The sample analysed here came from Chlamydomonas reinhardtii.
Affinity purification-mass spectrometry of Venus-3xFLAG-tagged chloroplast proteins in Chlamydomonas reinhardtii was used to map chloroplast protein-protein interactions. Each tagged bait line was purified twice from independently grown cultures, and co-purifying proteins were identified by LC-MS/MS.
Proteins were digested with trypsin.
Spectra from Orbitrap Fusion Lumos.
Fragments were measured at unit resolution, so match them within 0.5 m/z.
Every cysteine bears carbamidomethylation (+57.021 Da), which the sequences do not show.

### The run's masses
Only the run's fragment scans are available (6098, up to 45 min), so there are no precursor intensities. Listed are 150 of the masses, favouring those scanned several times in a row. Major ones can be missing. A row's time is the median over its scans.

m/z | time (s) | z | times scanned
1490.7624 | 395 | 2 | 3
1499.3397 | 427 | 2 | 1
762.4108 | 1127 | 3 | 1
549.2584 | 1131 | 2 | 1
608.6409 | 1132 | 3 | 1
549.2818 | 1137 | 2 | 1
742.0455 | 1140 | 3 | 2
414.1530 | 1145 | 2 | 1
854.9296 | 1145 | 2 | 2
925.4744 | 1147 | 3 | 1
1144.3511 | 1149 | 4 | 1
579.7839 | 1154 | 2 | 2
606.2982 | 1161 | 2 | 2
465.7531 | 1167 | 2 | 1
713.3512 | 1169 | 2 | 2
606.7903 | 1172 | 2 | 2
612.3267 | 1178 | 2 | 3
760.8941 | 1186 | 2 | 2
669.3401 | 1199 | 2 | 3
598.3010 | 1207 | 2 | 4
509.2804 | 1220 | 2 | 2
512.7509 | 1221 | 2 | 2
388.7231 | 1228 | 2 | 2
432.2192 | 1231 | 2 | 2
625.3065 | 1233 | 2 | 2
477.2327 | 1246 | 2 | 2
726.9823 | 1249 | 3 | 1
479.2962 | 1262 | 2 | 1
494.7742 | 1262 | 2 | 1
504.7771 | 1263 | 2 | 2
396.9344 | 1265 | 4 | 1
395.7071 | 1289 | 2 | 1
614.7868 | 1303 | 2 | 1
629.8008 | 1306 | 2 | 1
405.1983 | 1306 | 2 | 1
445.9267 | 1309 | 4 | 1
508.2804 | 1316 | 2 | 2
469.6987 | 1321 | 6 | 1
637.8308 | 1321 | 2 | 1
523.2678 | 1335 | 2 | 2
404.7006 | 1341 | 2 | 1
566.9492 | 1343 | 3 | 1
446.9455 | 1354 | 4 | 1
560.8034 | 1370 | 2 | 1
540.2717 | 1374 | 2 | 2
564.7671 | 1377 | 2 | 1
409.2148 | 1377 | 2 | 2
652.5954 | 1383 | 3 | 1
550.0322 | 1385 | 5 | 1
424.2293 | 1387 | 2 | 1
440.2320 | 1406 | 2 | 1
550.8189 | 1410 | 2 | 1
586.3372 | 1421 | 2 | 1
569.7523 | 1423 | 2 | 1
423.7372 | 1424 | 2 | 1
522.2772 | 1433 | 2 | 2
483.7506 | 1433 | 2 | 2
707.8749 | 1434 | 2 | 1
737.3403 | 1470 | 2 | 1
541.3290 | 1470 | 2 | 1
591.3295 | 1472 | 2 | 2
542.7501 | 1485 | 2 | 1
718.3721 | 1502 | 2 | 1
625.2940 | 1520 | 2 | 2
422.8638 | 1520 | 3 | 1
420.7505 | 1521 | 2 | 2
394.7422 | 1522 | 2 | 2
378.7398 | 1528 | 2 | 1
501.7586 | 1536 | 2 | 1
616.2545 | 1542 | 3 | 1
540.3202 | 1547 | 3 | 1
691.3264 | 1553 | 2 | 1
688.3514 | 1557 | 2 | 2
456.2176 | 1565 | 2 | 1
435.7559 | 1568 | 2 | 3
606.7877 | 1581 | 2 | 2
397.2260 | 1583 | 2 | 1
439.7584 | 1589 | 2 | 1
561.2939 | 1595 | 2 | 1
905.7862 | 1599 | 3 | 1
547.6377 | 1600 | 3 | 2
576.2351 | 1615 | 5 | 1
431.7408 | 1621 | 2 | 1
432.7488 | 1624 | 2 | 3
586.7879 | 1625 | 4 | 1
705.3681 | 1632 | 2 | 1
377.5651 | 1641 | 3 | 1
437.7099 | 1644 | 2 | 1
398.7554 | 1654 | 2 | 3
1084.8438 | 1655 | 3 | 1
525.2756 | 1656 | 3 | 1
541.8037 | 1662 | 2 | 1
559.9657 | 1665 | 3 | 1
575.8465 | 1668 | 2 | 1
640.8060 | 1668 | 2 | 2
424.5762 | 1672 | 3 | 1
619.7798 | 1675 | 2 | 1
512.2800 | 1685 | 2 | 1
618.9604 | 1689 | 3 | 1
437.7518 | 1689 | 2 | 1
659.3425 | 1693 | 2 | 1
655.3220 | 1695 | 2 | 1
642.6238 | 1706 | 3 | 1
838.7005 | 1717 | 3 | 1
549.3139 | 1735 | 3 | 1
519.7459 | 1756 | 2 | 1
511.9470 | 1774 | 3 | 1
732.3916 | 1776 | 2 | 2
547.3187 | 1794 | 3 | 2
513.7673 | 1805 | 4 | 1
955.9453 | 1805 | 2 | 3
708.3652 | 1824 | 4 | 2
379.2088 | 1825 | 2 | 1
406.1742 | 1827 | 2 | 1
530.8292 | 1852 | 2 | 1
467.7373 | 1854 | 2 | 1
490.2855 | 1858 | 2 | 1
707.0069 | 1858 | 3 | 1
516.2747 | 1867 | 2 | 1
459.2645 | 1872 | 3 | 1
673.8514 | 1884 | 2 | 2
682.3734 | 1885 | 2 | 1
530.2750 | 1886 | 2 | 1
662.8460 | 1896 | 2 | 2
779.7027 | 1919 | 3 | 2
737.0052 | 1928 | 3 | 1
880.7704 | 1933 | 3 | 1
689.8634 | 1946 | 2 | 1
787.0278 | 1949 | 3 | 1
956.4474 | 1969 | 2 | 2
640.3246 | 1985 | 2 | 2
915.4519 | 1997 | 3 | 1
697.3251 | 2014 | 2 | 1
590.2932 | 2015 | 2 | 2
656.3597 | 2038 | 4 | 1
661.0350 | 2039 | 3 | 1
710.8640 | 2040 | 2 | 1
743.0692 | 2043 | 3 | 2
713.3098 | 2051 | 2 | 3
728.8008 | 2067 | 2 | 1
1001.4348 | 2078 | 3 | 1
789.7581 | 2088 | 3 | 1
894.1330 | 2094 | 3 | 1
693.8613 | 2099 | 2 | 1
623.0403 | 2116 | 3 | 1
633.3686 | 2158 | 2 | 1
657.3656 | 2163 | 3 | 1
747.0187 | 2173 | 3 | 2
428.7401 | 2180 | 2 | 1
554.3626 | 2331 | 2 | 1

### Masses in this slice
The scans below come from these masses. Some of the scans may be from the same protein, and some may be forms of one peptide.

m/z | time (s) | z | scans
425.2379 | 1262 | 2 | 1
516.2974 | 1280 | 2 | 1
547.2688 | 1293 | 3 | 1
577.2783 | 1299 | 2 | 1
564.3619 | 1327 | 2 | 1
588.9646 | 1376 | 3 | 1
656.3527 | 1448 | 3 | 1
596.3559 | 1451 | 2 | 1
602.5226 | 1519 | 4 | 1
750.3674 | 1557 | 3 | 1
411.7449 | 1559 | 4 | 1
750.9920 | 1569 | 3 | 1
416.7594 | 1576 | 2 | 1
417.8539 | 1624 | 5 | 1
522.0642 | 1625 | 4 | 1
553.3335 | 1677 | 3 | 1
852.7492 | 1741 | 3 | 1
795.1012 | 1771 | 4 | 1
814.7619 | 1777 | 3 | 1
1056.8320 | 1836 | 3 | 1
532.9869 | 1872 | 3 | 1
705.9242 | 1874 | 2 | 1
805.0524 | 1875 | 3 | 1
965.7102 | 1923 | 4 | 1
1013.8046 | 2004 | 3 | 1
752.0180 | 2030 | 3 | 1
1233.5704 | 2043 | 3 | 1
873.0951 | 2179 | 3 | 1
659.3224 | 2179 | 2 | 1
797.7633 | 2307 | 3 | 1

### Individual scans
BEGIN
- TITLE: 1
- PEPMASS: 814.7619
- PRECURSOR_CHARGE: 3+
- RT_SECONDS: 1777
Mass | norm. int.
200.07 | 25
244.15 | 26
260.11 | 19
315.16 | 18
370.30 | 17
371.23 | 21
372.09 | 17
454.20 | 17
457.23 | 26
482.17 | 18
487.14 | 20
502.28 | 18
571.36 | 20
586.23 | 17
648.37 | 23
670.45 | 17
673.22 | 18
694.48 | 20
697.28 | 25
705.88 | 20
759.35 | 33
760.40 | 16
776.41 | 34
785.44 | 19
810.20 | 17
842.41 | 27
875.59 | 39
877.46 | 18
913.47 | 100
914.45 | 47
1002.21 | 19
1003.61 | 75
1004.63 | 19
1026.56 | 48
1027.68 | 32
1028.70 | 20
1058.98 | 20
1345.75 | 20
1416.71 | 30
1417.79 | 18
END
Hits:
- KAQAGDVDGAIAENVKVQMEQLK 99%
From: Carbonic anhydrase (beta-CA2, Q39590)
Peak assignments:
m/z 200.07: b2 or b4++
m/z 260.11: y2
m/z 370.30: y3-H2O
m/z 371.23: y3-NH3 or a4
m/z 457.23: b10++
m/z 502.28: y8++
m/z 571.36: b6
m/z 648.37: y5
m/z 670.45: b7
m/z 673.22: y11++
m/z 705.88: y20+++
m/z 776.41: y6
m/z 785.44: b8
m/z 842.41: b9
m/z 875.59: y7
m/z 913.47: b10
m/z 914.45: b10 isotope
m/z 1003.61: y8
m/z 1004.63: y8 isotope
m/z 1026.56: b11
m/z 1027.68: b11 isotope
m/z 1345.75: y11
m/z 1416.71: y12
m/z 1417.79: y12 isotope

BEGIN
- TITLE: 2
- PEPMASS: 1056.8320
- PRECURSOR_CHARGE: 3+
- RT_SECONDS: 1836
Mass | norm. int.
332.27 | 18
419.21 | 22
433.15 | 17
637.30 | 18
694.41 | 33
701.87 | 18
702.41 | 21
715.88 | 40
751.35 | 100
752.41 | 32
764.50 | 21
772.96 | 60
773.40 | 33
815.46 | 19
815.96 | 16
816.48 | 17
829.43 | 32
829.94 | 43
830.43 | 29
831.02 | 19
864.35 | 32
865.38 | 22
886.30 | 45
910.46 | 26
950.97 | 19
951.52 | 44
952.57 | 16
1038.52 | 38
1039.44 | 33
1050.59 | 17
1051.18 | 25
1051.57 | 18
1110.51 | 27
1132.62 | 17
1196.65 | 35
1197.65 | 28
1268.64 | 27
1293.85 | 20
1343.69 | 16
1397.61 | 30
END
Hits:
- MRLEKEIETYHN(+0.98)LLEGGQEDFESSGAGK 75%
- MRLEKEIETYHNLLEGGQEDFESSGAGK via the M+1 peak 5%
From: Keratin, type I cytoskeletal 9 (KRT9, P35527, Homo sapiens) (or a close relative), a common contaminant, if the peptide is right
Peak assignments, taking the likeliest candidate:
m/z 332.27: y4
m/z 419.21: y5
m/z 715.88: b11++
m/z 764.50: y8-H2O or b12-H2O++
m/z 773.40: b12++
m/z 829.94: b13++
m/z 886.30: b14++
m/z 950.97: b15++
m/z 1051.18: p-H2O+++
m/z 1268.64: y13
m/z 1293.85: b10
m/z 1397.61: y14

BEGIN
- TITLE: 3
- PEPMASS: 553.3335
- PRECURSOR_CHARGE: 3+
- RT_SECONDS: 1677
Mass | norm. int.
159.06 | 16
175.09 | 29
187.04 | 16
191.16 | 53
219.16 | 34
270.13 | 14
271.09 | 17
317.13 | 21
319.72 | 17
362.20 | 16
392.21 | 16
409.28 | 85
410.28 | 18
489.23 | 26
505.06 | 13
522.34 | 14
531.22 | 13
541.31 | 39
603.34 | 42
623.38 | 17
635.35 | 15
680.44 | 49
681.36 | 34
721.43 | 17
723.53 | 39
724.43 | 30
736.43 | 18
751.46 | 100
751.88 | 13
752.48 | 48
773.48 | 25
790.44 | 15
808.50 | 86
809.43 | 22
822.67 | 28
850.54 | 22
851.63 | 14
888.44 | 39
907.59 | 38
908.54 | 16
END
Hits:
- SVVRVPLVGAGTIPHR 99%
From: Uncharacterized protein (CHLRE_16g659950v5, A8J8M5)
Peak assignments:
m/z 159.06: a2
m/z 175.09: y1
m/z 187.04: b2
m/z 319.72: b6++
m/z 392.21: y3-NH3
m/z 409.28: y3
m/z 410.28: y3 isotope
m/z 522.34: y4
m/z 541.31: b5
m/z 623.38: y5
m/z 680.44: y6
m/z 723.53: a7
m/z 736.43: y14++
m/z 751.46: y7 or b7
m/z 790.44: y8-H2O
m/z 808.50: y8
m/z 809.43: y8 isotope
m/z 850.54: b8
m/z 851.63: b8 isotope
m/z 907.59: b9 or y9

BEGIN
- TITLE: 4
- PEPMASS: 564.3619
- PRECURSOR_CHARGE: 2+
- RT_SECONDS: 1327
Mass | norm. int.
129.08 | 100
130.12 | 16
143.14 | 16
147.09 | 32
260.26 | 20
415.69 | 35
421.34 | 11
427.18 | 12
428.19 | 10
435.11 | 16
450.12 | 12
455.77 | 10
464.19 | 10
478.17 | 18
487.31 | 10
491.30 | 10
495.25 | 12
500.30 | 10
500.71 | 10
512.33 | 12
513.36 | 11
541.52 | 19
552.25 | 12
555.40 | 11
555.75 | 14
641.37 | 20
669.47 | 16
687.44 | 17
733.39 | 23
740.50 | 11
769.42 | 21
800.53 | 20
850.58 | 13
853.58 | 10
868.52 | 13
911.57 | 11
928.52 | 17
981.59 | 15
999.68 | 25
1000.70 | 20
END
Hits:
- KAQLAEKVIK 99%
From: Uncharacterized protein (CHLRE_16g659950v5, A8J8M5)
Peak assignments:
m/z 129.08: y1-H2O
m/z 147.09: y1
m/z 260.26: y2
m/z 487.31: y4
m/z 491.30: b9++ or y9-H2O++
m/z 495.25: b5-NH3
m/z 500.30: y9++
m/z 512.33: b5
m/z 555.40: p-H2O++
m/z 641.37: b6
m/z 669.47: y6-H2O
m/z 687.44: y6
m/z 769.42: b7
m/z 800.53: y7
m/z 850.58: b8-H2O
m/z 868.52: b8
m/z 911.57: y8-NH3
m/z 928.52: y8
m/z 981.59: b9
m/z 999.68: y9
m/z 1000.70: y9 isotope

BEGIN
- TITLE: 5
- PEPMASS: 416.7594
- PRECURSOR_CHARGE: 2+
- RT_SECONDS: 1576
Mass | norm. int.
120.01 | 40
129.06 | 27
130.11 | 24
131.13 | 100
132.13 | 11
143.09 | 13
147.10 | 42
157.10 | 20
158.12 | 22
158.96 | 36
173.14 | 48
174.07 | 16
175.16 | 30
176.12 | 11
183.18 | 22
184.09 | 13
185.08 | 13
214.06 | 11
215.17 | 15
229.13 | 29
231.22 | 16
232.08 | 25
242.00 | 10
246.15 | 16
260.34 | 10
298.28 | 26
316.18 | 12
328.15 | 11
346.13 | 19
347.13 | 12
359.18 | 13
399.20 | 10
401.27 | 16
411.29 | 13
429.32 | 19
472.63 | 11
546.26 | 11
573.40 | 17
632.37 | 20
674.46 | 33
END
Hits:
- SATTLLVK 90%
From: RRM domain-containing protein (CHLRE_16g685200v5, A0A2K3CUS5)
Peak assignments:
m/z 129.06: y1-H2O
m/z 131.13: a2
m/z 147.10: y1
m/z 158.96: b2
m/z 229.13: y2-NH3
m/z 232.08: a3
m/z 242.00: b3-H2O
m/z 246.15: y2
m/z 359.18: y3
m/z 573.40: y5
m/z 674.46: y6

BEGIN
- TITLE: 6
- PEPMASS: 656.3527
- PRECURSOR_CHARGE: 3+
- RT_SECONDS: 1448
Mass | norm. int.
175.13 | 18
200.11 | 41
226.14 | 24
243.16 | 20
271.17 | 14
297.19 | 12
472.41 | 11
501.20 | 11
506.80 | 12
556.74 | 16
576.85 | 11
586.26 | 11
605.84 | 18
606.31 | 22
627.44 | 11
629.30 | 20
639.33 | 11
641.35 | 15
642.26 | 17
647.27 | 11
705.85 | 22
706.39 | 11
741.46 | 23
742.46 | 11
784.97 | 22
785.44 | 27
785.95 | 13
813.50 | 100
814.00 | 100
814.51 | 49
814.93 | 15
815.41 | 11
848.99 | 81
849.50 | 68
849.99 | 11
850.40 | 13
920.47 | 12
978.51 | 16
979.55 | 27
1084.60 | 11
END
Hits:
- AGAAAGSAEAVVAGAGERPAKR 99%
From: ubiquitinyl hydrolase 1 (CHLRE_14g629300v5, A0A2K3CYM2)
Peak assignments:
m/z 175.13: y1
m/z 200.11: b3
m/z 243.16: a4
m/z 271.17: b4
m/z 506.80: y10++
m/z 556.74: y11++
m/z 605.84: y12++
m/z 627.44: y5
m/z 641.35: y13++
m/z 705.85: y14++
m/z 741.46: y15++
m/z 784.97: y16++
m/z 813.50: y7
m/z 848.99: y18++
m/z 920.47: y20++

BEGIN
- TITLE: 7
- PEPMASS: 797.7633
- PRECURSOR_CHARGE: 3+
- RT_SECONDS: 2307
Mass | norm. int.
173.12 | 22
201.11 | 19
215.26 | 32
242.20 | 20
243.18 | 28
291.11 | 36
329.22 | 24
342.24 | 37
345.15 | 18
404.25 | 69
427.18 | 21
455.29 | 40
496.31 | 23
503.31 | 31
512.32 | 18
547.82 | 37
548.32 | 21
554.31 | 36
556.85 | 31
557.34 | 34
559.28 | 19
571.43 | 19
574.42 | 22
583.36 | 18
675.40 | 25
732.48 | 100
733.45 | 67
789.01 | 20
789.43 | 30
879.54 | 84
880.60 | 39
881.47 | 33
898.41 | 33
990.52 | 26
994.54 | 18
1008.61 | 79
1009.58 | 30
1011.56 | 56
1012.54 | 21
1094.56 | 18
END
Hits:
- VAGNIVTNEITASLEFGTAVLGSK 99%
From: Carbonic anhydrase (beta-CA2, Q39590)
Peak assignments:
m/z 291.11: y3
m/z 342.24: b4
m/z 404.25: y4
m/z 427.18: a5
m/z 455.29: b5
m/z 503.31: y5
m/z 554.31: b6
m/z 574.42: y6
m/z 583.36: b12-H2O++
m/z 675.40: y7
m/z 732.48: y8
m/z 879.54: y9
m/z 880.60: y9 isotope
m/z 898.41: b9
m/z 990.52: y10-H2O
m/z 994.54: b20++ or b10-NH3
m/z 1008.61: y10
m/z 1009.58: y10 isotope
m/z 1011.56: b10
m/z 1012.54: b10 isotope
m/z 1094.56: b11-H2O

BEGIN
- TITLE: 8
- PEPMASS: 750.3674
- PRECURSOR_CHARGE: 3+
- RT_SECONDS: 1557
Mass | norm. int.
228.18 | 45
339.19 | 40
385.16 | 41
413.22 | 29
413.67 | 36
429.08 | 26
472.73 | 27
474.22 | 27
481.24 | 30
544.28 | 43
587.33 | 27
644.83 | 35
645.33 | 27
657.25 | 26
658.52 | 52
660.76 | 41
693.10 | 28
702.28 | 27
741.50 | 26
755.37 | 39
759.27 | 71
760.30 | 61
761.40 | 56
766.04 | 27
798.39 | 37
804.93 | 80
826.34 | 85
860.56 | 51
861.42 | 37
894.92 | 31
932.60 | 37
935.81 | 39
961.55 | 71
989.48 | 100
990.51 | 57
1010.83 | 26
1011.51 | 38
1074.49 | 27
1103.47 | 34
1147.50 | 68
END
Hits:
- NDGRTPNAYIADTTTANAQVR 99%
From: magnesium chelatase (CHLRE_07g325500v5, A8I7P5)
Peak assignments:
m/z 413.67: b8++
m/z 481.24: y9++
m/z 544.28: b5
m/z 587.33: y5 or b11++
m/z 644.83: b12++
m/z 658.52: y6
m/z 741.50: y7-H2O
m/z 755.37: b7
m/z 759.27: y7
m/z 804.93: y15++
m/z 826.34: b8
m/z 860.56: y8
m/z 861.42: y8 isotope
m/z 961.55: y9
m/z 989.48: b9
m/z 990.51: b9 isotope
m/z 1010.83: y19++
m/z 1147.50: y11

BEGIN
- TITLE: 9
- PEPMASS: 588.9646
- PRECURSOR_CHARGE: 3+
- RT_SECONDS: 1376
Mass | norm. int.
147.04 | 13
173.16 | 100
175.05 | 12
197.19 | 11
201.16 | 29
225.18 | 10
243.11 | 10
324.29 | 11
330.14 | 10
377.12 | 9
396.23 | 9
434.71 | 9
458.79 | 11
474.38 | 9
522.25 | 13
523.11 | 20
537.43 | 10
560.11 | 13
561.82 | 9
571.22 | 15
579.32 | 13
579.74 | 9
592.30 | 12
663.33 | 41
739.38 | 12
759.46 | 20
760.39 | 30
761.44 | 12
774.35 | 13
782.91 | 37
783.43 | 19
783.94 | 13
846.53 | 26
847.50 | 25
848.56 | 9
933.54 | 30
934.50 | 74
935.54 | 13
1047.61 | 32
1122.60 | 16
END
Hits:
- SLSGGKLSEDKAADCVK 99%
From: Alpha-1,4 glucan phosphorylase (CHLRE_12g552200v5, A8IYK1)
Peak assignments:
m/z 147.04: y1
m/z 173.16: a2
m/z 201.16: b2
m/z 396.23: y7++
m/z 474.38: y13+++
m/z 560.11: y16+++
m/z 561.82: y10++
m/z 592.30: y5
m/z 663.33: y6
m/z 739.38: y14++
m/z 760.39: b15++
m/z 782.91: y15++
m/z 1122.60: y10

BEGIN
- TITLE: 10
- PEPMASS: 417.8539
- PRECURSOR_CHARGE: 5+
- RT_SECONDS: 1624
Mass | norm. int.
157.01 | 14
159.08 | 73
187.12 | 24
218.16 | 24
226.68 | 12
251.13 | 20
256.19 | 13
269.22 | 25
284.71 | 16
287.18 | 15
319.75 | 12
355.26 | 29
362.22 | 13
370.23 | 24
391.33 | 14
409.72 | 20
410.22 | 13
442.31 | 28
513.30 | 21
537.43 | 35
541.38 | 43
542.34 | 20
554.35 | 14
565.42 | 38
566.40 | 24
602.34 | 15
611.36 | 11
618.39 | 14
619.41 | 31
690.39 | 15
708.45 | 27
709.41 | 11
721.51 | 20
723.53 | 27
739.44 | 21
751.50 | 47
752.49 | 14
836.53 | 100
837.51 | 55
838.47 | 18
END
Against scan 3, the neutral mass is about 427.25 Da heavier. The peaks in common include scan 3's b2, b5 and b6++. Shifted by that mass: that scan's y1 to 602.34 (y5 here), y3 to 836.53 (y7 here).
Hits:
- SVVRVPLVGAGTIPHRVEAK 90%
From: Uncharacterized protein (CHLRE_16g659950v5, A8J8M5)
Peak assignments:
m/z 159.08: a2
m/z 187.12: b2
m/z 218.16: y2
m/z 319.75: b6++
m/z 370.23: y6++ or y10+++
m/z 442.31: b4
m/z 541.38: b5
m/z 542.34: b5 isotope
m/z 554.35: y10++
m/z 602.34: y5
m/z 618.39: y12++
m/z 723.53: a7
m/z 739.44: y6
m/z 751.50: b7
m/z 752.49: b7 isotope
m/z 836.53: y7
m/z 837.51: y7 isotope

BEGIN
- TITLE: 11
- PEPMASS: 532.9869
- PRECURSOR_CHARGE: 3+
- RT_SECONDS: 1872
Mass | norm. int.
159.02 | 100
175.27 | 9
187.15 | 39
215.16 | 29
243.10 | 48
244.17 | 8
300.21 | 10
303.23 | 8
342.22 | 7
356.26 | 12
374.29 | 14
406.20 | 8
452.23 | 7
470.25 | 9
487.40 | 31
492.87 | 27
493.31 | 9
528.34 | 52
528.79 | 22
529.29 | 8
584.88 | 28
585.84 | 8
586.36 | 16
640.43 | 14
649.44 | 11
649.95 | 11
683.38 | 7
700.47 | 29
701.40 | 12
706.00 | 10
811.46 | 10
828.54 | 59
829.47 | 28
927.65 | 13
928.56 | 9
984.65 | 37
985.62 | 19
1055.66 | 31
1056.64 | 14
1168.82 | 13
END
Hits:
- SVLELAGVQNVLAKR 99%
From: Uncharacterized protein (CHLRE_16g659950v5, A8J8M5)
Peak assignments:
m/z 159.02: a2
m/z 175.27: y1
m/z 187.15: b2
m/z 215.16: b4++
m/z 300.21: b3
m/z 303.23: y2
m/z 356.26: y3-H2O
m/z 374.29: y3
m/z 470.25: y4-NH3
m/z 487.40: y4
m/z 492.87: y9++
m/z 528.34: y10++
m/z 584.88: y11++
m/z 586.36: y5
m/z 640.43: y12-H2O++
m/z 649.44: y12++
m/z 683.38: y6-NH3
m/z 700.47: y6
m/z 701.40: y6 isotope
m/z 706.00: y13++
m/z 828.54: y7
m/z 829.47: y7 isotope
m/z 927.65: y8
m/z 928.56: y8 isotope
m/z 984.65: y9
m/z 985.62: y9 isotope
m/z 1055.66: y10
m/z 1056.64: y10 isotope
m/z 1168.82: y11

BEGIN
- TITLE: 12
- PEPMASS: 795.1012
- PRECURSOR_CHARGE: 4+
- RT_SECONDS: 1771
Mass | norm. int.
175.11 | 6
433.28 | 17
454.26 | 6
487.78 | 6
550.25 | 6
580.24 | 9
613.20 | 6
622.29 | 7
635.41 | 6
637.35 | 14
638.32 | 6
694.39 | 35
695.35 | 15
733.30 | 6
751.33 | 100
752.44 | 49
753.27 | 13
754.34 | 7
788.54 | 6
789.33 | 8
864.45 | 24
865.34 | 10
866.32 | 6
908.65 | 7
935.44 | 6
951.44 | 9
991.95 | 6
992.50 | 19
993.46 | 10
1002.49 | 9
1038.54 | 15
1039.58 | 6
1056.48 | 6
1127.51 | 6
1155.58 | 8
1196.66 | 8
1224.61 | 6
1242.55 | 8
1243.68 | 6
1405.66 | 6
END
Hits:
- VCGRGGGGSFGYSYGGGSGGGFSASSLGGGFGGGSR 90%
From: Keratin, type I cytoskeletal 9 (KRT9, P35527, Homo sapiens) (or a close relative), a common contaminant
Peak assignments:
m/z 175.11: y1
m/z 433.28: y5
m/z 580.24: y6
m/z 637.35: y7
m/z 638.32: y7 isotope
m/z 694.39: y8
m/z 695.35: y8 isotope
m/z 733.30: y9-H2O
m/z 751.33: y9
m/z 752.44: y9 isotope
m/z 788.54: b9
m/z 789.33: b17++
m/z 864.45: y10
m/z 865.34: y10 isotope
m/z 935.44: b10
m/z 951.44: y11
m/z 992.50: b11
m/z 993.46: b11 isotope
m/z 1038.54: y12
m/z 1039.58: y12 isotope
m/z 1127.51: a12
m/z 1155.58: b12
m/z 1196.66: y14
m/z 1224.61: b13-H2O
m/z 1242.55: b13 or b28++
m/z 1405.66: b14

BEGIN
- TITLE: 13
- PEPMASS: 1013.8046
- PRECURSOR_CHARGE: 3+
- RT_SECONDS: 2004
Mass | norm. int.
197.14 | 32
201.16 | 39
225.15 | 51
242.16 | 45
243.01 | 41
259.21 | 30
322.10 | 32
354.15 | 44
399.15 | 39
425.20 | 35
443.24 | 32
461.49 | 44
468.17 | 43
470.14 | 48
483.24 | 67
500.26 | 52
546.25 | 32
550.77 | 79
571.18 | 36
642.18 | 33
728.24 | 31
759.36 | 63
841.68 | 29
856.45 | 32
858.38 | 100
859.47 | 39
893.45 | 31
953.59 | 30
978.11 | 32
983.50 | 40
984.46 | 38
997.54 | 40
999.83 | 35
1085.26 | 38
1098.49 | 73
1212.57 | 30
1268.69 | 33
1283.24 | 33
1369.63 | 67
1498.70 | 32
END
Hits:
- QIEEQMVLEAELQETGLDQEEEGTYK 90%
From: Uncharacterized protein (CHLRE_16g659950v5, A8J8M5)
Peak assignments:
m/z 225.15: b2-NH3
m/z 242.16: b2
m/z 354.15: b3-NH3
m/z 468.17: y4
m/z 483.24: b4-NH3
m/z 500.26: b4
m/z 759.36: b6
m/z 858.38: b7
m/z 859.47: b7 isotope
m/z 953.59: b8-H2O
m/z 983.50: y8
m/z 1098.49: y9
m/z 1268.69: y11
m/z 1369.63: y12
m/z 1498.70: y13

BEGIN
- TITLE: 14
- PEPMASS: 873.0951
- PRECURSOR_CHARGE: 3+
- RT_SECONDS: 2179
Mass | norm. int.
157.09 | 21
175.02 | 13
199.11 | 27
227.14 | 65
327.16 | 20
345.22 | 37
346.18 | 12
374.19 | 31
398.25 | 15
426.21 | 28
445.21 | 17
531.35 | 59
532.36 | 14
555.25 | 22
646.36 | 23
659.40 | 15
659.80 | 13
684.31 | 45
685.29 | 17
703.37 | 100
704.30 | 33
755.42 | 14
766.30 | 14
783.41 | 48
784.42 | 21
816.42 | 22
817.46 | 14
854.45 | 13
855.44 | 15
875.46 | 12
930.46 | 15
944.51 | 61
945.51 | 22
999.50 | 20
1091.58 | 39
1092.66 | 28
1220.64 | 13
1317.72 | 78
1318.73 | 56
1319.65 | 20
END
Hits:
- AIPDNVEEVFSVPEFAGLGDADVAR 90%
From: Uncharacterized protein (CHLRE_16g659950v5, A8J8M5)
Peak assignments:
m/z 157.09: a2 or y1-H2O
m/z 175.02: y1
m/z 199.11: b4++
m/z 327.16: y3-H2O
m/z 345.22: y3
m/z 531.35: y5
m/z 532.36: y5 isotope
m/z 646.36: y6
m/z 659.40: y13++
m/z 703.37: y7
m/z 704.30: y7 isotope
m/z 816.42: y8
m/z 817.46: y8 isotope
m/z 855.44: y9-H2O
m/z 875.46: y17++
m/z 944.51: y10
m/z 945.51: y10 isotope
m/z 1091.58: y11
m/z 1092.66: y11 isotope
m/z 1220.64: y12
m/z 1317.72: y13
m/z 1318.73: y13 isotope

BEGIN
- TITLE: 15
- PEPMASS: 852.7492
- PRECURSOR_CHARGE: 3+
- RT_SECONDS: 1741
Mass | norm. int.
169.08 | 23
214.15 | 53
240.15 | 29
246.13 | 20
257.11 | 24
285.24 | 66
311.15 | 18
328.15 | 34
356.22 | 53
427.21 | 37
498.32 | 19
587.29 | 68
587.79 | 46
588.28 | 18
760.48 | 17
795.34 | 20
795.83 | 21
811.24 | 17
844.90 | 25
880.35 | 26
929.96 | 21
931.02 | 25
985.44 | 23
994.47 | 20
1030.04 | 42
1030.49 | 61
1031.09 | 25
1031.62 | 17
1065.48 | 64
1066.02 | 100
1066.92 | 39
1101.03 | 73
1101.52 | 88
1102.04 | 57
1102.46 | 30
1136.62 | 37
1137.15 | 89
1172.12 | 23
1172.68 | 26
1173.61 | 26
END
Hits:
- AAAAAAAAEVAVETADGEQEQAREAR 90%
From: ubiquitinyl hydrolase 1 (CHLRE_14g629300v5, A0A2K3CYM2)
Peak assignments:
m/z 214.15: b3
m/z 246.13: y2
m/z 285.24: b4
m/z 356.22: b5
m/z 427.21: b6
m/z 498.32: b7
m/z 587.29: y10++ or y16+++
m/z 795.83: y14++
m/z 844.90: y15++
m/z 880.35: y16++
m/z 929.96: y17++
m/z 994.47: y18++
m/z 1030.04: y19++
m/z 1065.48: y20++
m/z 1101.52: y21++
m/z 1136.62: y22++
m/z 1172.12: y23++
m/z 1173.61: y10

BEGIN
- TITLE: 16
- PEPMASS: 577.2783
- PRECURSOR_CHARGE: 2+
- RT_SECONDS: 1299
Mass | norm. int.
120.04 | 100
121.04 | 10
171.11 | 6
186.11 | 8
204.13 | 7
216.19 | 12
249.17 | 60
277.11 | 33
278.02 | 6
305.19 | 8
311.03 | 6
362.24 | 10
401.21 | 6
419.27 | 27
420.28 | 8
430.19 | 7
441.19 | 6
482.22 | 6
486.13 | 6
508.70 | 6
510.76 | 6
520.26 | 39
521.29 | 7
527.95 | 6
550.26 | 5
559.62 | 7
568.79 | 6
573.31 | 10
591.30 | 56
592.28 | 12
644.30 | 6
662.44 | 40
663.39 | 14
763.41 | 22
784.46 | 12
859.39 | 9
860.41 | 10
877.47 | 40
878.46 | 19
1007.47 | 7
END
Hits:
- FENTAATGGTGK 99%
From: Alpha-1,4 glucan phosphorylase (CHLRE_12g552200v5, A8IYK1)
Peak assignments:
m/z 186.11: y2-H2O
m/z 204.13: y2
m/z 249.17: a2
m/z 277.11: b2
m/z 305.19: y3
m/z 362.24: y4
m/z 401.21: y5-H2O
m/z 419.27: y5
m/z 420.28: y5 isotope
m/z 430.19: y10-H2O++
m/z 520.26: y6
m/z 521.29: y6 isotope
m/z 573.31: y7-H2O
m/z 591.30: y7
m/z 592.28: y7 isotope
m/z 644.30: y8-H2O
m/z 662.44: y8
m/z 663.39: y8 isotope
m/z 763.41: y9
m/z 859.39: y10-H2O
m/z 860.41: y10-NH3
m/z 877.47: y10
m/z 878.46: y10 isotope
m/z 1007.47: b11

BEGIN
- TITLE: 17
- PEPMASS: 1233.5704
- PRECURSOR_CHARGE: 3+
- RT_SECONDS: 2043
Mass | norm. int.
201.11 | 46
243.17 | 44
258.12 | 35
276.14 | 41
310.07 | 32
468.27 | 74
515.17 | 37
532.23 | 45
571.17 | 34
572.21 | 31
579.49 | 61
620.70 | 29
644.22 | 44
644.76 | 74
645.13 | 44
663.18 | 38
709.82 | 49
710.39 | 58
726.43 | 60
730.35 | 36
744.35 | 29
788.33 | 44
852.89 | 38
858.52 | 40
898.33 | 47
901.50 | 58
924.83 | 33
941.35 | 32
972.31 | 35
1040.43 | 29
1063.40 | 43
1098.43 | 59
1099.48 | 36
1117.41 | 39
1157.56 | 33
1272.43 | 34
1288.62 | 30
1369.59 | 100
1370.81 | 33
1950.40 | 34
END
Against scan 13, this peptide measures about 659.30 Da heavier. Shared peaks include that scan's y4, y9 and y12. Moved by the same mass: scan 13's b2 to 901.50 (b8 here).
Hits:
- EAEAMKQIEEQMVLEAELQETGLDQEEEGTYK 90%
From: Uncharacterized protein (CHLRE_16g659950v5, A8J8M5)
Peak assignments:
m/z 201.11: b2
m/z 310.07: y2
m/z 468.27: y4
m/z 532.23: b5
m/z 709.82: b12++
m/z 726.43: y6
m/z 788.33: b7
m/z 901.50: b8
m/z 1098.43: y9
m/z 1099.48: y9 isotope
m/z 1369.59: y12

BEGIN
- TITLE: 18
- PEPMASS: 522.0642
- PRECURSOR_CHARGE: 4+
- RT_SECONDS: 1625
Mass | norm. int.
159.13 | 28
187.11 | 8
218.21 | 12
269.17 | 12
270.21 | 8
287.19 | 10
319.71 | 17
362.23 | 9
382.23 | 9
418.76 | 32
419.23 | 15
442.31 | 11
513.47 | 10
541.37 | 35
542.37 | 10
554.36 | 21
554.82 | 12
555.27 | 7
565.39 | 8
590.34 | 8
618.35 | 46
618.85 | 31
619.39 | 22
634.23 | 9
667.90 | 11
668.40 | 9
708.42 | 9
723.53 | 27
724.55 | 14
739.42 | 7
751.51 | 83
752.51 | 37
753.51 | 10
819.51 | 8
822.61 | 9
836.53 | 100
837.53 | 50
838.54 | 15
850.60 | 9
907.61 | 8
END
Same neutral mass as scan 10, in a different charge state and at about the same time. The peaks in common include that scan's b5, b6++, b7, y2, y6, y7, y10++ and y12++.
Hits:
- SVVRVPLVGAGTIPHRVEAK 99%
From: Uncharacterized protein (CHLRE_16g659950v5, A8J8M5)
Peak assignments:
m/z 159.13: a2
m/z 187.11: b2
m/z 218.21: y2
m/z 319.71: b6++
m/z 418.76: y7++
m/z 442.31: b4
m/z 541.37: b5
m/z 542.37: b5 isotope
m/z 554.36: y10++
m/z 590.34: y11++
m/z 618.35: y12++
m/z 667.90: y13++
m/z 723.53: a7
m/z 739.42: y6
m/z 751.51: b7
m/z 752.51: b7 isotope
m/z 819.51: y7-NH3
m/z 822.61: y16++ or a8
m/z 836.53: y7
m/z 837.53: y7 isotope
m/z 850.60: b8
m/z 907.61: b9

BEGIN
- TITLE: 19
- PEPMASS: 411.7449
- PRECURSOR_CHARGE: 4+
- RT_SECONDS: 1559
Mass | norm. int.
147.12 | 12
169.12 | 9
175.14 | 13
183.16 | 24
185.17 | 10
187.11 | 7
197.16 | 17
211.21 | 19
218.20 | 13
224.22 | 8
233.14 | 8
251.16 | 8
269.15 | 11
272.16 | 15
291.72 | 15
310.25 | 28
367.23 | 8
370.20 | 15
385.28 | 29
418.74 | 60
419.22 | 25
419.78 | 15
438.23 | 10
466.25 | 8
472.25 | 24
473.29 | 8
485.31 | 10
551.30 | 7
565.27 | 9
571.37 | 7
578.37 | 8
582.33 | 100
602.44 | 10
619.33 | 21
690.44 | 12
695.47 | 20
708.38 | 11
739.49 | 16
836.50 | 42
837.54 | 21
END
Against scan 18, the neutral mass is about 441.28 Da lighter. The peaks in common include that scan's y2, y6, y7 and y7++. Moved by the same mass: scan 18's b7 to 310.25 (b3 here), b9 to 466.25 (b5 here).
Hits:
- VPLVGAGTIPHRVEAK 99%
From: Uncharacterized protein (CHLRE_16g659950v5, A8J8M5)
Peak assignments:
m/z 147.12: y1
m/z 169.12: a2
m/z 197.16: b2
m/z 218.20: y2
m/z 310.25: b3
m/z 370.20: y10+++ or y6++
m/z 418.74: y7++
m/z 466.25: b5
m/z 602.44: y5
m/z 695.47: b8
m/z 739.49: y6
m/z 836.50: y7
m/z 837.54: y7 isotope

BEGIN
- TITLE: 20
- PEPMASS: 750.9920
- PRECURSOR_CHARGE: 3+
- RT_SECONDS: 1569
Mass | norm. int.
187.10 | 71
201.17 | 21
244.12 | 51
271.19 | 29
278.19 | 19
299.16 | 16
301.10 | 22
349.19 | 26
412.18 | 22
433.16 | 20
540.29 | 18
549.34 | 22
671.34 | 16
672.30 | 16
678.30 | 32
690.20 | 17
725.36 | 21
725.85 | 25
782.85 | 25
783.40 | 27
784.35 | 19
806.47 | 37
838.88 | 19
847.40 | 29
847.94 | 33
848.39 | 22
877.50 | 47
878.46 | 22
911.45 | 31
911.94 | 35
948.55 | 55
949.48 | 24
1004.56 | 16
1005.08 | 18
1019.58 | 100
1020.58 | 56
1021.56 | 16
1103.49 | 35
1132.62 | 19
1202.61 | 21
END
Hits:
- GGEGEGAEDSDDIAAAKEAEAMK 99%
From: Uncharacterized protein (CHLRE_16g659950v5, A8J8M5)
Peak assignments:
m/z 244.12: b3
m/z 278.19: y2
m/z 301.10: b4
m/z 349.19: y3
m/z 412.18: b5-H2O
m/z 540.29: b7-H2O
m/z 549.34: y5
m/z 678.30: y6
m/z 725.85: y14++
m/z 782.85: y15++
m/z 806.47: y7
m/z 847.40: y16++
m/z 877.50: y8
m/z 878.46: y8 isotope
m/z 911.45: y18++
m/z 948.55: y9
m/z 949.48: y9 isotope
m/z 1004.56: y20++
m/z 1019.58: y10
m/z 1020.58: y10 isotope
m/z 1132.62: y11

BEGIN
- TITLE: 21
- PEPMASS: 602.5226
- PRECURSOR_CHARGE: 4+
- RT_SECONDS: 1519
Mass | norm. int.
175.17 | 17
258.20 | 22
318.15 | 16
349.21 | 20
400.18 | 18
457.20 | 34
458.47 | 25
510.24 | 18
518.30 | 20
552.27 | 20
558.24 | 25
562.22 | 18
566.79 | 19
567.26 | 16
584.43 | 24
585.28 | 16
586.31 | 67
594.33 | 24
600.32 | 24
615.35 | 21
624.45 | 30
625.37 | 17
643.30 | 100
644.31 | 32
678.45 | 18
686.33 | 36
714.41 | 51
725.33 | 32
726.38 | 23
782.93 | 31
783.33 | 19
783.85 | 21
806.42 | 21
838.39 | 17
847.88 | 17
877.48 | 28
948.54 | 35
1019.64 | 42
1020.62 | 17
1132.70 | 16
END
Relative to scan 20, this peptide measures about 156.11 Da heavier. Shared peaks include scan 20's y6, y7, y8, y9, y10, y11, y15++ and y16++. Moved by the same mass: that scan's b3 to 400.18 (b4 here), b4 to 457.20 (b5 here).
Hits:
- RGGEGEGAEDSDDIAAAKEAEAMK 99%
From: Uncharacterized protein (CHLRE_16g659950v5, A8J8M5)
Peak assignments:
m/z 175.17: y3++
m/z 349.21: y3
m/z 400.18: b4
m/z 457.20: b5
m/z 510.24: y10++
m/z 566.79: y11++
m/z 586.31: b6
m/z 615.35: a7 or y12-H2O++
m/z 624.45: y12++
m/z 643.30: b7
m/z 644.31: b7 isotope
m/z 678.45: y6
m/z 714.41: b8
m/z 725.33: y14++
m/z 782.93: y15++
m/z 806.42: y7
m/z 838.39: y16-H2O++
m/z 847.88: y16++
m/z 877.48: y8
m/z 948.54: y9
m/z 1019.64: y10
m/z 1020.62: y10 isotope
m/z 1132.70: y11

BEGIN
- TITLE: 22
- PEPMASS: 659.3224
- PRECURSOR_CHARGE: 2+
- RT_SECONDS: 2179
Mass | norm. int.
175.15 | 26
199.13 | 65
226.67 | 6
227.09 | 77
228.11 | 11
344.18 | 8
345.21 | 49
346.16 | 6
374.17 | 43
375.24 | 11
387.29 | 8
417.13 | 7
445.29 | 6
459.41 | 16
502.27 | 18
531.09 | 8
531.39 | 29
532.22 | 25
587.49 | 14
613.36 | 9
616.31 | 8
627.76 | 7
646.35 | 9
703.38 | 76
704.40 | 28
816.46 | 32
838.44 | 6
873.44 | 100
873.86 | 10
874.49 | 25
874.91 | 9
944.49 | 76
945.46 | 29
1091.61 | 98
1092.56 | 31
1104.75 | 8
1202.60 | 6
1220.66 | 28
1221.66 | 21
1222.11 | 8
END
Compared with scan 14, this peptide measures about 1299.63 Da lighter. Recurring here: that scan's y3, y5, y6, y7, y8, y10, y11 and y12.
Hits:
- PEFAGLGDADVAR 99%
From: Uncharacterized protein (CHLRE_16g659950v5, A8J8M5)
Peak assignments:
m/z 175.15: y1
m/z 199.13: a2
m/z 227.09: b2
m/z 345.21: y3
m/z 374.17: b3
m/z 375.24: b3 isotope
m/z 417.13: a4
m/z 445.29: b4
m/z 502.27: b5
m/z 531.39: y5
m/z 646.35: y6
m/z 703.38: y7
m/z 704.40: y7 isotope
m/z 816.46: y8
m/z 873.44: y9
m/z 944.49: y10
m/z 945.46: y10 isotope
m/z 1091.61: y11
m/z 1092.56: y11 isotope
m/z 1202.60: y12-H2O
m/z 1220.66: y12
m/z 1221.66: y12 isotope

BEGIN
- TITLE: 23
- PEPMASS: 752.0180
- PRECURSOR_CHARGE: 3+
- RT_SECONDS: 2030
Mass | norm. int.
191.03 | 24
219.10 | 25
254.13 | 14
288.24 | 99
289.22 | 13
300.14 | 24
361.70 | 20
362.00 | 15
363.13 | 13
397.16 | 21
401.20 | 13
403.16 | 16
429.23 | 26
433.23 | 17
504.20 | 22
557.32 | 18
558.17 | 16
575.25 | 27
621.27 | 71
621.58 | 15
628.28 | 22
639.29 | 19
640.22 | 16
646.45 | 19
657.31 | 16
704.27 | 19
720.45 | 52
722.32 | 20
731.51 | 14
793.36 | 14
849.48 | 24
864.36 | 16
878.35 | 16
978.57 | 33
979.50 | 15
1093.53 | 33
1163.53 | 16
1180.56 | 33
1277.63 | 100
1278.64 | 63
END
Hits:
- SMAADVM(+15.99)AALPSDEEVFADLR 99%
From: Uncharacterized protein (CHLRE_16g659950v5, A8J8M5)
Peak assignments:
m/z 191.03: a2
m/z 219.10: b2
m/z 288.24: y2
m/z 361.70: b7++
m/z 397.16: b8++
m/z 403.16: y3
m/z 557.32: b6-H2O
m/z 575.25: b6
m/z 621.27: y5
m/z 704.27: b7-H2O
m/z 720.45: y6
m/z 722.32: b7
m/z 731.51: y13++
m/z 793.36: b8
m/z 849.48: y7
m/z 864.36: b9
m/z 978.57: y8
m/z 979.50: y8 isotope
m/z 1093.53: y9
m/z 1163.53: y10-NH3
m/z 1180.56: y10
m/z 1277.63: y11
m/z 1278.64: y11 isotope

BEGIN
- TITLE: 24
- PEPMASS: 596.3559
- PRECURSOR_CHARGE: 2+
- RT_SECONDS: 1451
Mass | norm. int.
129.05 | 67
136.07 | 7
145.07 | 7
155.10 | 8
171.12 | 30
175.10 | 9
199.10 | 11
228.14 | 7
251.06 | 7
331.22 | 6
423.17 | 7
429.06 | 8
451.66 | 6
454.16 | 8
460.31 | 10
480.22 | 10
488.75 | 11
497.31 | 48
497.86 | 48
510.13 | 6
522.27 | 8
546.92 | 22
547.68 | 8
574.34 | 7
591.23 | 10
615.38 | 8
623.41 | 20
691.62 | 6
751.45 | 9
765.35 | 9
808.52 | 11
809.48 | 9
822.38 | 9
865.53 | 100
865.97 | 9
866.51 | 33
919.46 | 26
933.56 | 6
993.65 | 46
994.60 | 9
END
Hits:
- VVKGGKLMGFR 99%
From: Uncharacterized protein (CHLRE_16g659950v5, A8J8M5)
Peak assignments:
m/z 171.12: a2
m/z 175.10: y1
m/z 199.10: b2
m/z 497.31: y9++
m/z 546.92: y10++
m/z 623.41: y5
m/z 751.45: y6
m/z 808.52: y7
m/z 865.53: y8
m/z 993.65: y9
m/z 994.60: y9 isotope

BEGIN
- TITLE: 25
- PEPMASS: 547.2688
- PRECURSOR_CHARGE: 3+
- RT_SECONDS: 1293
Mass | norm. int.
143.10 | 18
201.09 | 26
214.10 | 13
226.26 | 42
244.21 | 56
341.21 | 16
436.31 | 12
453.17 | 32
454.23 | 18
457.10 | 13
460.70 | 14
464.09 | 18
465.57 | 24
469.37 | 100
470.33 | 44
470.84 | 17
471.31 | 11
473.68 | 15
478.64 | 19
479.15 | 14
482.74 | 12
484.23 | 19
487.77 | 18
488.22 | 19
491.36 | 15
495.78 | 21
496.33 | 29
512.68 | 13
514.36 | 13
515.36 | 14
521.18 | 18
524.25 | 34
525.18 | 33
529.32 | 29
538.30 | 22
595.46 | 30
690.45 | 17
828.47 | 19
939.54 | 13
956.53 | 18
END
Hits:
- QAAEAAAAQEDDPKPK 90%
From: ubiquitinyl hydrolase 1 (CHLRE_14g629300v5, A0A2K3CYM2)
Peak assignments:
m/z 226.26: y2-H2O
m/z 244.21: y2
m/z 453.17: b5-H2O
m/z 469.37: y4
m/z 470.33: y4 isotope
m/z 478.64: y8++
m/z 514.36: y9++
m/z 524.25: b6-H2O
m/z 828.47: y7
m/z 939.54: y8-NH3
m/z 956.53: y8

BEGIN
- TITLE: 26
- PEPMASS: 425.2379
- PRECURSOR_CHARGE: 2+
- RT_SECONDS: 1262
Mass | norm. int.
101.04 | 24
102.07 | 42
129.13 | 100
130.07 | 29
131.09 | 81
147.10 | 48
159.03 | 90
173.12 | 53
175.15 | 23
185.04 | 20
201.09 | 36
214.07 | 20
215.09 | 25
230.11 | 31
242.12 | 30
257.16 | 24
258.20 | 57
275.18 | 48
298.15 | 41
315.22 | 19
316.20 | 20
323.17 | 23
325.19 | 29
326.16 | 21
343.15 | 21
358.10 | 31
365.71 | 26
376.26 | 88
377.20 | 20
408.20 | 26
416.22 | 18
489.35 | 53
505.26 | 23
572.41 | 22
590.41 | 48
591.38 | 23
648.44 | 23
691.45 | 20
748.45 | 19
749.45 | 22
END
Hits:
- TGTTLTQK 99%
From: DNA-directed RNA polymerase subunit (rpoC1, A0A218N8D6)
Peak assignments:
m/z 129.13: y1-H2O
m/z 131.09: a2
m/z 147.10: y1
m/z 159.03: b2
m/z 242.12: b3-H2O
m/z 257.16: y2-H2O
m/z 258.20: y2-NH3
m/z 275.18: y2
m/z 343.15: b4-H2O
m/z 376.26: y3
m/z 377.20: y3 isotope
m/z 416.22: p-H2O++
m/z 489.35: y4
m/z 572.41: y5-H2O
m/z 590.41: y5
m/z 591.38: y5 isotope
m/z 691.45: y6
m/z 748.45: y7

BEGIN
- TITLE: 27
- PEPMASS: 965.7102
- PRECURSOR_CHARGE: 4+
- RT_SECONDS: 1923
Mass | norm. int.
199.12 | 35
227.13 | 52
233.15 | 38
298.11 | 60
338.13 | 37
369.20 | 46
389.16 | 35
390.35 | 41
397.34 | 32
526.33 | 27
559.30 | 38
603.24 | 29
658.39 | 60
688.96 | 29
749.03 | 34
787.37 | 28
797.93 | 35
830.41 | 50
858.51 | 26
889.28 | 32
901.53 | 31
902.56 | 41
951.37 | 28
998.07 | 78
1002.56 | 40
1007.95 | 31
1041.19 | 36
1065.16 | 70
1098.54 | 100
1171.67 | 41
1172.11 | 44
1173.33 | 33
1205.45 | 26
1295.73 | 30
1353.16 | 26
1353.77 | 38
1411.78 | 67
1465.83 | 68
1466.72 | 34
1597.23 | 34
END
Hits:
- AAEPEAVATEADDFTFSLSDAKKGNEYTAGDVEAALR 90%
From: Uncharacterized protein (CHLRE_16g659950v5, A8J8M5)
Peak assignments:
m/z 369.20: b4
m/z 559.30: y5
m/z 658.39: y6
m/z 830.41: y8
m/z 858.51: y24-NH3+++ or y24-H2O+++
m/z 901.53: y9
m/z 902.56: y25+++
m/z 951.37: b10-H2O
m/z 998.07: y19++
m/z 1002.56: y10
m/z 1041.19: y29+++
m/z 1065.16: y30+++
m/z 1098.54: y21++
m/z 1171.67: y22++
m/z 1295.73: y24++
m/z 1353.16: y25++
m/z 1465.83: y14
m/z 1466.72: y14 isotope
m/z 1597.23: y30++

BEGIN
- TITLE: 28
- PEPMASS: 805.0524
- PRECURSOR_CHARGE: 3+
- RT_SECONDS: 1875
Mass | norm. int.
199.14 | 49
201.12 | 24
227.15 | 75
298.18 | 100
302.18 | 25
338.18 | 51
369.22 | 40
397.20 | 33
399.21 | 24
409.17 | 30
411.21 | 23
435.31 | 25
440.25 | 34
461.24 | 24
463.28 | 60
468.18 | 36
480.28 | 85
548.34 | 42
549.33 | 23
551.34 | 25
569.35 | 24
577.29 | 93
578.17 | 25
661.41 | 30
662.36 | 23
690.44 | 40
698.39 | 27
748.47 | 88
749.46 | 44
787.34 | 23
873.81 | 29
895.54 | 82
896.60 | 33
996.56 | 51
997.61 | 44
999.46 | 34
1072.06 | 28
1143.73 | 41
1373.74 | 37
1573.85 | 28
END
Hits:
- AAEPEAVATEADDFTFSLSDAKK 99%
From: Uncharacterized protein (CHLRE_16g659950v5, A8J8M5)
Peak assignments:
m/z 369.22: b4
m/z 461.24: y4
m/z 480.28: b5-H2O
m/z 548.34: y5
m/z 551.34: b6-H2O
m/z 569.35: b6 or b12-H2O++
m/z 661.41: y6
m/z 748.47: y7
m/z 749.46: y7 isotope
m/z 787.34: y14++
m/z 873.81: y16++
m/z 895.54: y8
m/z 896.60: y8 isotope
m/z 996.56: y9
m/z 1143.73: y10
m/z 1373.74: y12
m/z 1573.85: y14

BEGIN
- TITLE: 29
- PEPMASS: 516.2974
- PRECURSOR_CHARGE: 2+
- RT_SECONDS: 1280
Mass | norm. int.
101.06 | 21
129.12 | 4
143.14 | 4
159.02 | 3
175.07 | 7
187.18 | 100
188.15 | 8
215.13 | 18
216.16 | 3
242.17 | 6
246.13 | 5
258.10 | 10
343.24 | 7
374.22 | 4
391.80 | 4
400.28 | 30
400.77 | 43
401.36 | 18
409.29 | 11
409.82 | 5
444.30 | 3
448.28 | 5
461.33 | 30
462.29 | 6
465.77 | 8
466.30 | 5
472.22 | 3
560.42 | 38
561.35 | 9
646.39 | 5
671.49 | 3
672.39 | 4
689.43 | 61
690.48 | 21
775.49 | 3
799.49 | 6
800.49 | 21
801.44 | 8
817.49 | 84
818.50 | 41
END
Hits:
- TLQEVSKAR 99%
From: Uncharacterized protein (CHLRE_16g659950v5, A8J8M5)
Peak assignments:
m/z 175.07: y1
m/z 187.18: a2
m/z 215.13: b2
m/z 246.13: y2
m/z 343.24: b3
m/z 374.22: y3
m/z 400.28: y7-H2O++
m/z 409.29: y7++
m/z 461.33: y4
m/z 462.29: y4 isotope
m/z 465.77: y8++
m/z 472.22: b4
m/z 560.42: y5
m/z 561.35: y5 isotope
m/z 671.49: y6-H2O
m/z 672.39: y6-NH3
m/z 689.43: y6
m/z 690.48: y6 isotope
m/z 799.49: y7-H2O
m/z 800.49: y7-NH3
m/z 801.44: y7-NH3 isotope
m/z 817.49: y7
m/z 818.50: y7 isotope

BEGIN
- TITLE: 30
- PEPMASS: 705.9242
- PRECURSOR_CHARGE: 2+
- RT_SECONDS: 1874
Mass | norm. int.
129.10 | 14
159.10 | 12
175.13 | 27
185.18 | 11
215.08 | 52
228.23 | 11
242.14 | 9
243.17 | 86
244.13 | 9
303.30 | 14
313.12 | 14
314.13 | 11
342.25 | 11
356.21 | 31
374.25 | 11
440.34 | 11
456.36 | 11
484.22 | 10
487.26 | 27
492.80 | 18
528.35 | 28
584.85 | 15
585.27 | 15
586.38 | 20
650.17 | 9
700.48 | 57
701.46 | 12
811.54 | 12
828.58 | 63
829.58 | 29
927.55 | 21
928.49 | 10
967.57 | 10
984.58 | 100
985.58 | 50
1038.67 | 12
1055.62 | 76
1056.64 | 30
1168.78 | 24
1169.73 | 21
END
Against scan 11, the neutral mass is about 186.11 Da lighter. Shared peaks include that scan's y7, y8, y9, y9++, y10, y10++, y11 and y11++.
Hits:
- LELAGVQNVLAKR 99%
From: Uncharacterized protein (CHLRE_16g659950v5, A8J8M5)
Peak assignments:
m/z 175.13: y1
m/z 215.08: a2
m/z 243.17: b2
m/z 303.30: y2
m/z 356.21: b3
m/z 374.25: y3
m/z 456.36: a5
m/z 484.22: b5
m/z 487.26: y4
m/z 492.80: y9++
m/z 528.35: y10++
m/z 584.85: y11++
m/z 586.38: y5
m/z 700.48: y6
m/z 701.46: y6 isotope
m/z 811.54: y7-NH3
m/z 828.58: y7
m/z 829.58: y7 isotope
m/z 927.55: y8
m/z 928.49: y8 isotope
m/z 967.57: y9-NH3
m/z 984.58: y9
m/z 985.58: y9 isotope
m/z 1038.67: y10-NH3
m/z 1055.62: y10
m/z 1056.64: y10 isotope
m/z 1168.78: y11
m/z 1169.73: y11 isotope

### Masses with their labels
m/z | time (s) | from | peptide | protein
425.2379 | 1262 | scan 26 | TGTTLTQK | rpoC1
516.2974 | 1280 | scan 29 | TLQEVSKAR | Uncharacterized protein (A8J8M5)
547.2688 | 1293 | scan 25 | QAAEAAAAQEDDPKPK | ubiquitinyl hydrolase 1 (A0A2K3CYM2)
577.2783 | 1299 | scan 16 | FENTAATGGTGK | Alpha-1,4 glucan phosphorylase (A8IYK1)
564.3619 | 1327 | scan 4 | KAQLAEKVIK | Uncharacterized protein (A8J8M5)
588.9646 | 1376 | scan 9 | SLSGGKLSEDKAADCVK | Alpha-1,4 glucan phosphorylase (A8IYK1)
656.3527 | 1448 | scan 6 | AGAAAGSAEAVVAGAGERPAKR | ubiquitinyl hydrolase 1 (A0A2K3CYM2)
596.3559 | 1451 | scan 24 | VVKGGKLMGFR | Uncharacterized protein (A8J8M5)
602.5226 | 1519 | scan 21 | RGGEGEGAEDSDDIAAAKEAEAMK | Uncharacterized protein (A8J8M5)
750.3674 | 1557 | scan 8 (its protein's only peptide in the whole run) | NDGRTPNAYIADTTTANAQVR | magnesium chelatase (A8I7P5) (rests on one peptide)
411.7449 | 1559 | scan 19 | VPLVGAGTIPHRVEAK | Uncharacterized protein (A8J8M5)
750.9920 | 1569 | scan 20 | GGEGEGAEDSDDIAAAKEAEAMK | Uncharacterized protein (A8J8M5)
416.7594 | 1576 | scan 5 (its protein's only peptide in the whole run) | SATTLLVK | RRM domain-containing protein (A0A2K3CUS5) (rests on one peptide)
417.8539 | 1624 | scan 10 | SVVRVPLVGAGTIPHRVEAK | Uncharacterized protein (A8J8M5)
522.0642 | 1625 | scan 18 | SVVRVPLVGAGTIPHRVEAK | Uncharacterized protein (A8J8M5)
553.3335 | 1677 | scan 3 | SVVRVPLVGAGTIPHR | Uncharacterized protein (A8J8M5)
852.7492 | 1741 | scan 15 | AAAAAAAAEVAVETADGEQEQAREAR | ubiquitinyl hydrolase 1 (A0A2K3CYM2)
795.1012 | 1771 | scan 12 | VCGRGGGGSFGYSYGGGSGGGFSASSLGGGFGGGSR | KRT9 of Homo sapiens (or a close relative), a contaminant
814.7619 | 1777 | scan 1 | KAQAGDVDGAIAENVKVQMEQLK | beta-CA2
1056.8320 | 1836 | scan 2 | MRLEKEIETYHN(+0.98)LLEGGQEDFESSGAGK (uncertain) | KRT9 of Homo sapiens (or a close relative), a contaminant, if the peptide is right
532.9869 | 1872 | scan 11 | SVLELAGVQNVLAKR | Uncharacterized protein (A8J8M5)
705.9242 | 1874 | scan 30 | LELAGVQNVLAKR | Uncharacterized protein (A8J8M5)
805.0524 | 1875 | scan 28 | AAEPEAVATEADDFTFSLSDAKK | Uncharacterized protein (A8J8M5)
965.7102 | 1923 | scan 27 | AAEPEAVATEADDFTFSLSDAKKGNEYTAGDVEAALR | Uncharacterized protein (A8J8M5)
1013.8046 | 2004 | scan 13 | QIEEQMVLEAELQETGLDQEEEGTYK | Uncharacterized protein (A8J8M5)
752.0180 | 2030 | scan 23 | SMAADVM(+15.99)AALPSDEEVFADLR | Uncharacterized protein (A8J8M5)
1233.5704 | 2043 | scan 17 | EAEAMKQIEEQMVLEAELQETGLDQEEEGTYK | Uncharacterized protein (A8J8M5)
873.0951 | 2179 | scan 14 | AIPDNVEEVFSVPEFAGLGDADVAR | Uncharacterized protein (A8J8M5)
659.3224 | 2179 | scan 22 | PEFAGLGDADVAR | Uncharacterized protein (A8J8M5)
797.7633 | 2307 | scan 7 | VAGNIVTNEITASLEFGTAVLGSK | beta-CA2

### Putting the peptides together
- Scans 1 and 7: 2 peptides of Carbonic anhydrase (beta-CA2, Q39590). These scans cover residues 151-174 and 213-235 of its 267 residues.
- Scans 3, 4, 10, 11, 13, 14, 17, 18, 19, 20, 21, 22, 23, 24, 27, 28, 29 and 30: 17 peptides of Uncharacterized protein (CHLRE_16g659950v5, A8J8M5). These scans cover residues 52-88, 148-197, 229-249, 279-303, 461-470, 526-536, 572-591, 616-630 and 652-660 of its 673 residues.
- Scans 6, 15 and 25: 3 peptides of ubiquitinyl hydrolase 1 (CHLRE_14g629300v5, A0A2K3CYM2). These scans cover residues 455-476, 839-864 and 894-909 of its 1216 residues.
- Scans 9 and 16: 2 peptides of Alpha-1,4 glucan phosphorylase (CHLRE_12g552200v5, A8IYK1). These scans cover residues 128-144 and 164-175 of its 1010 residues.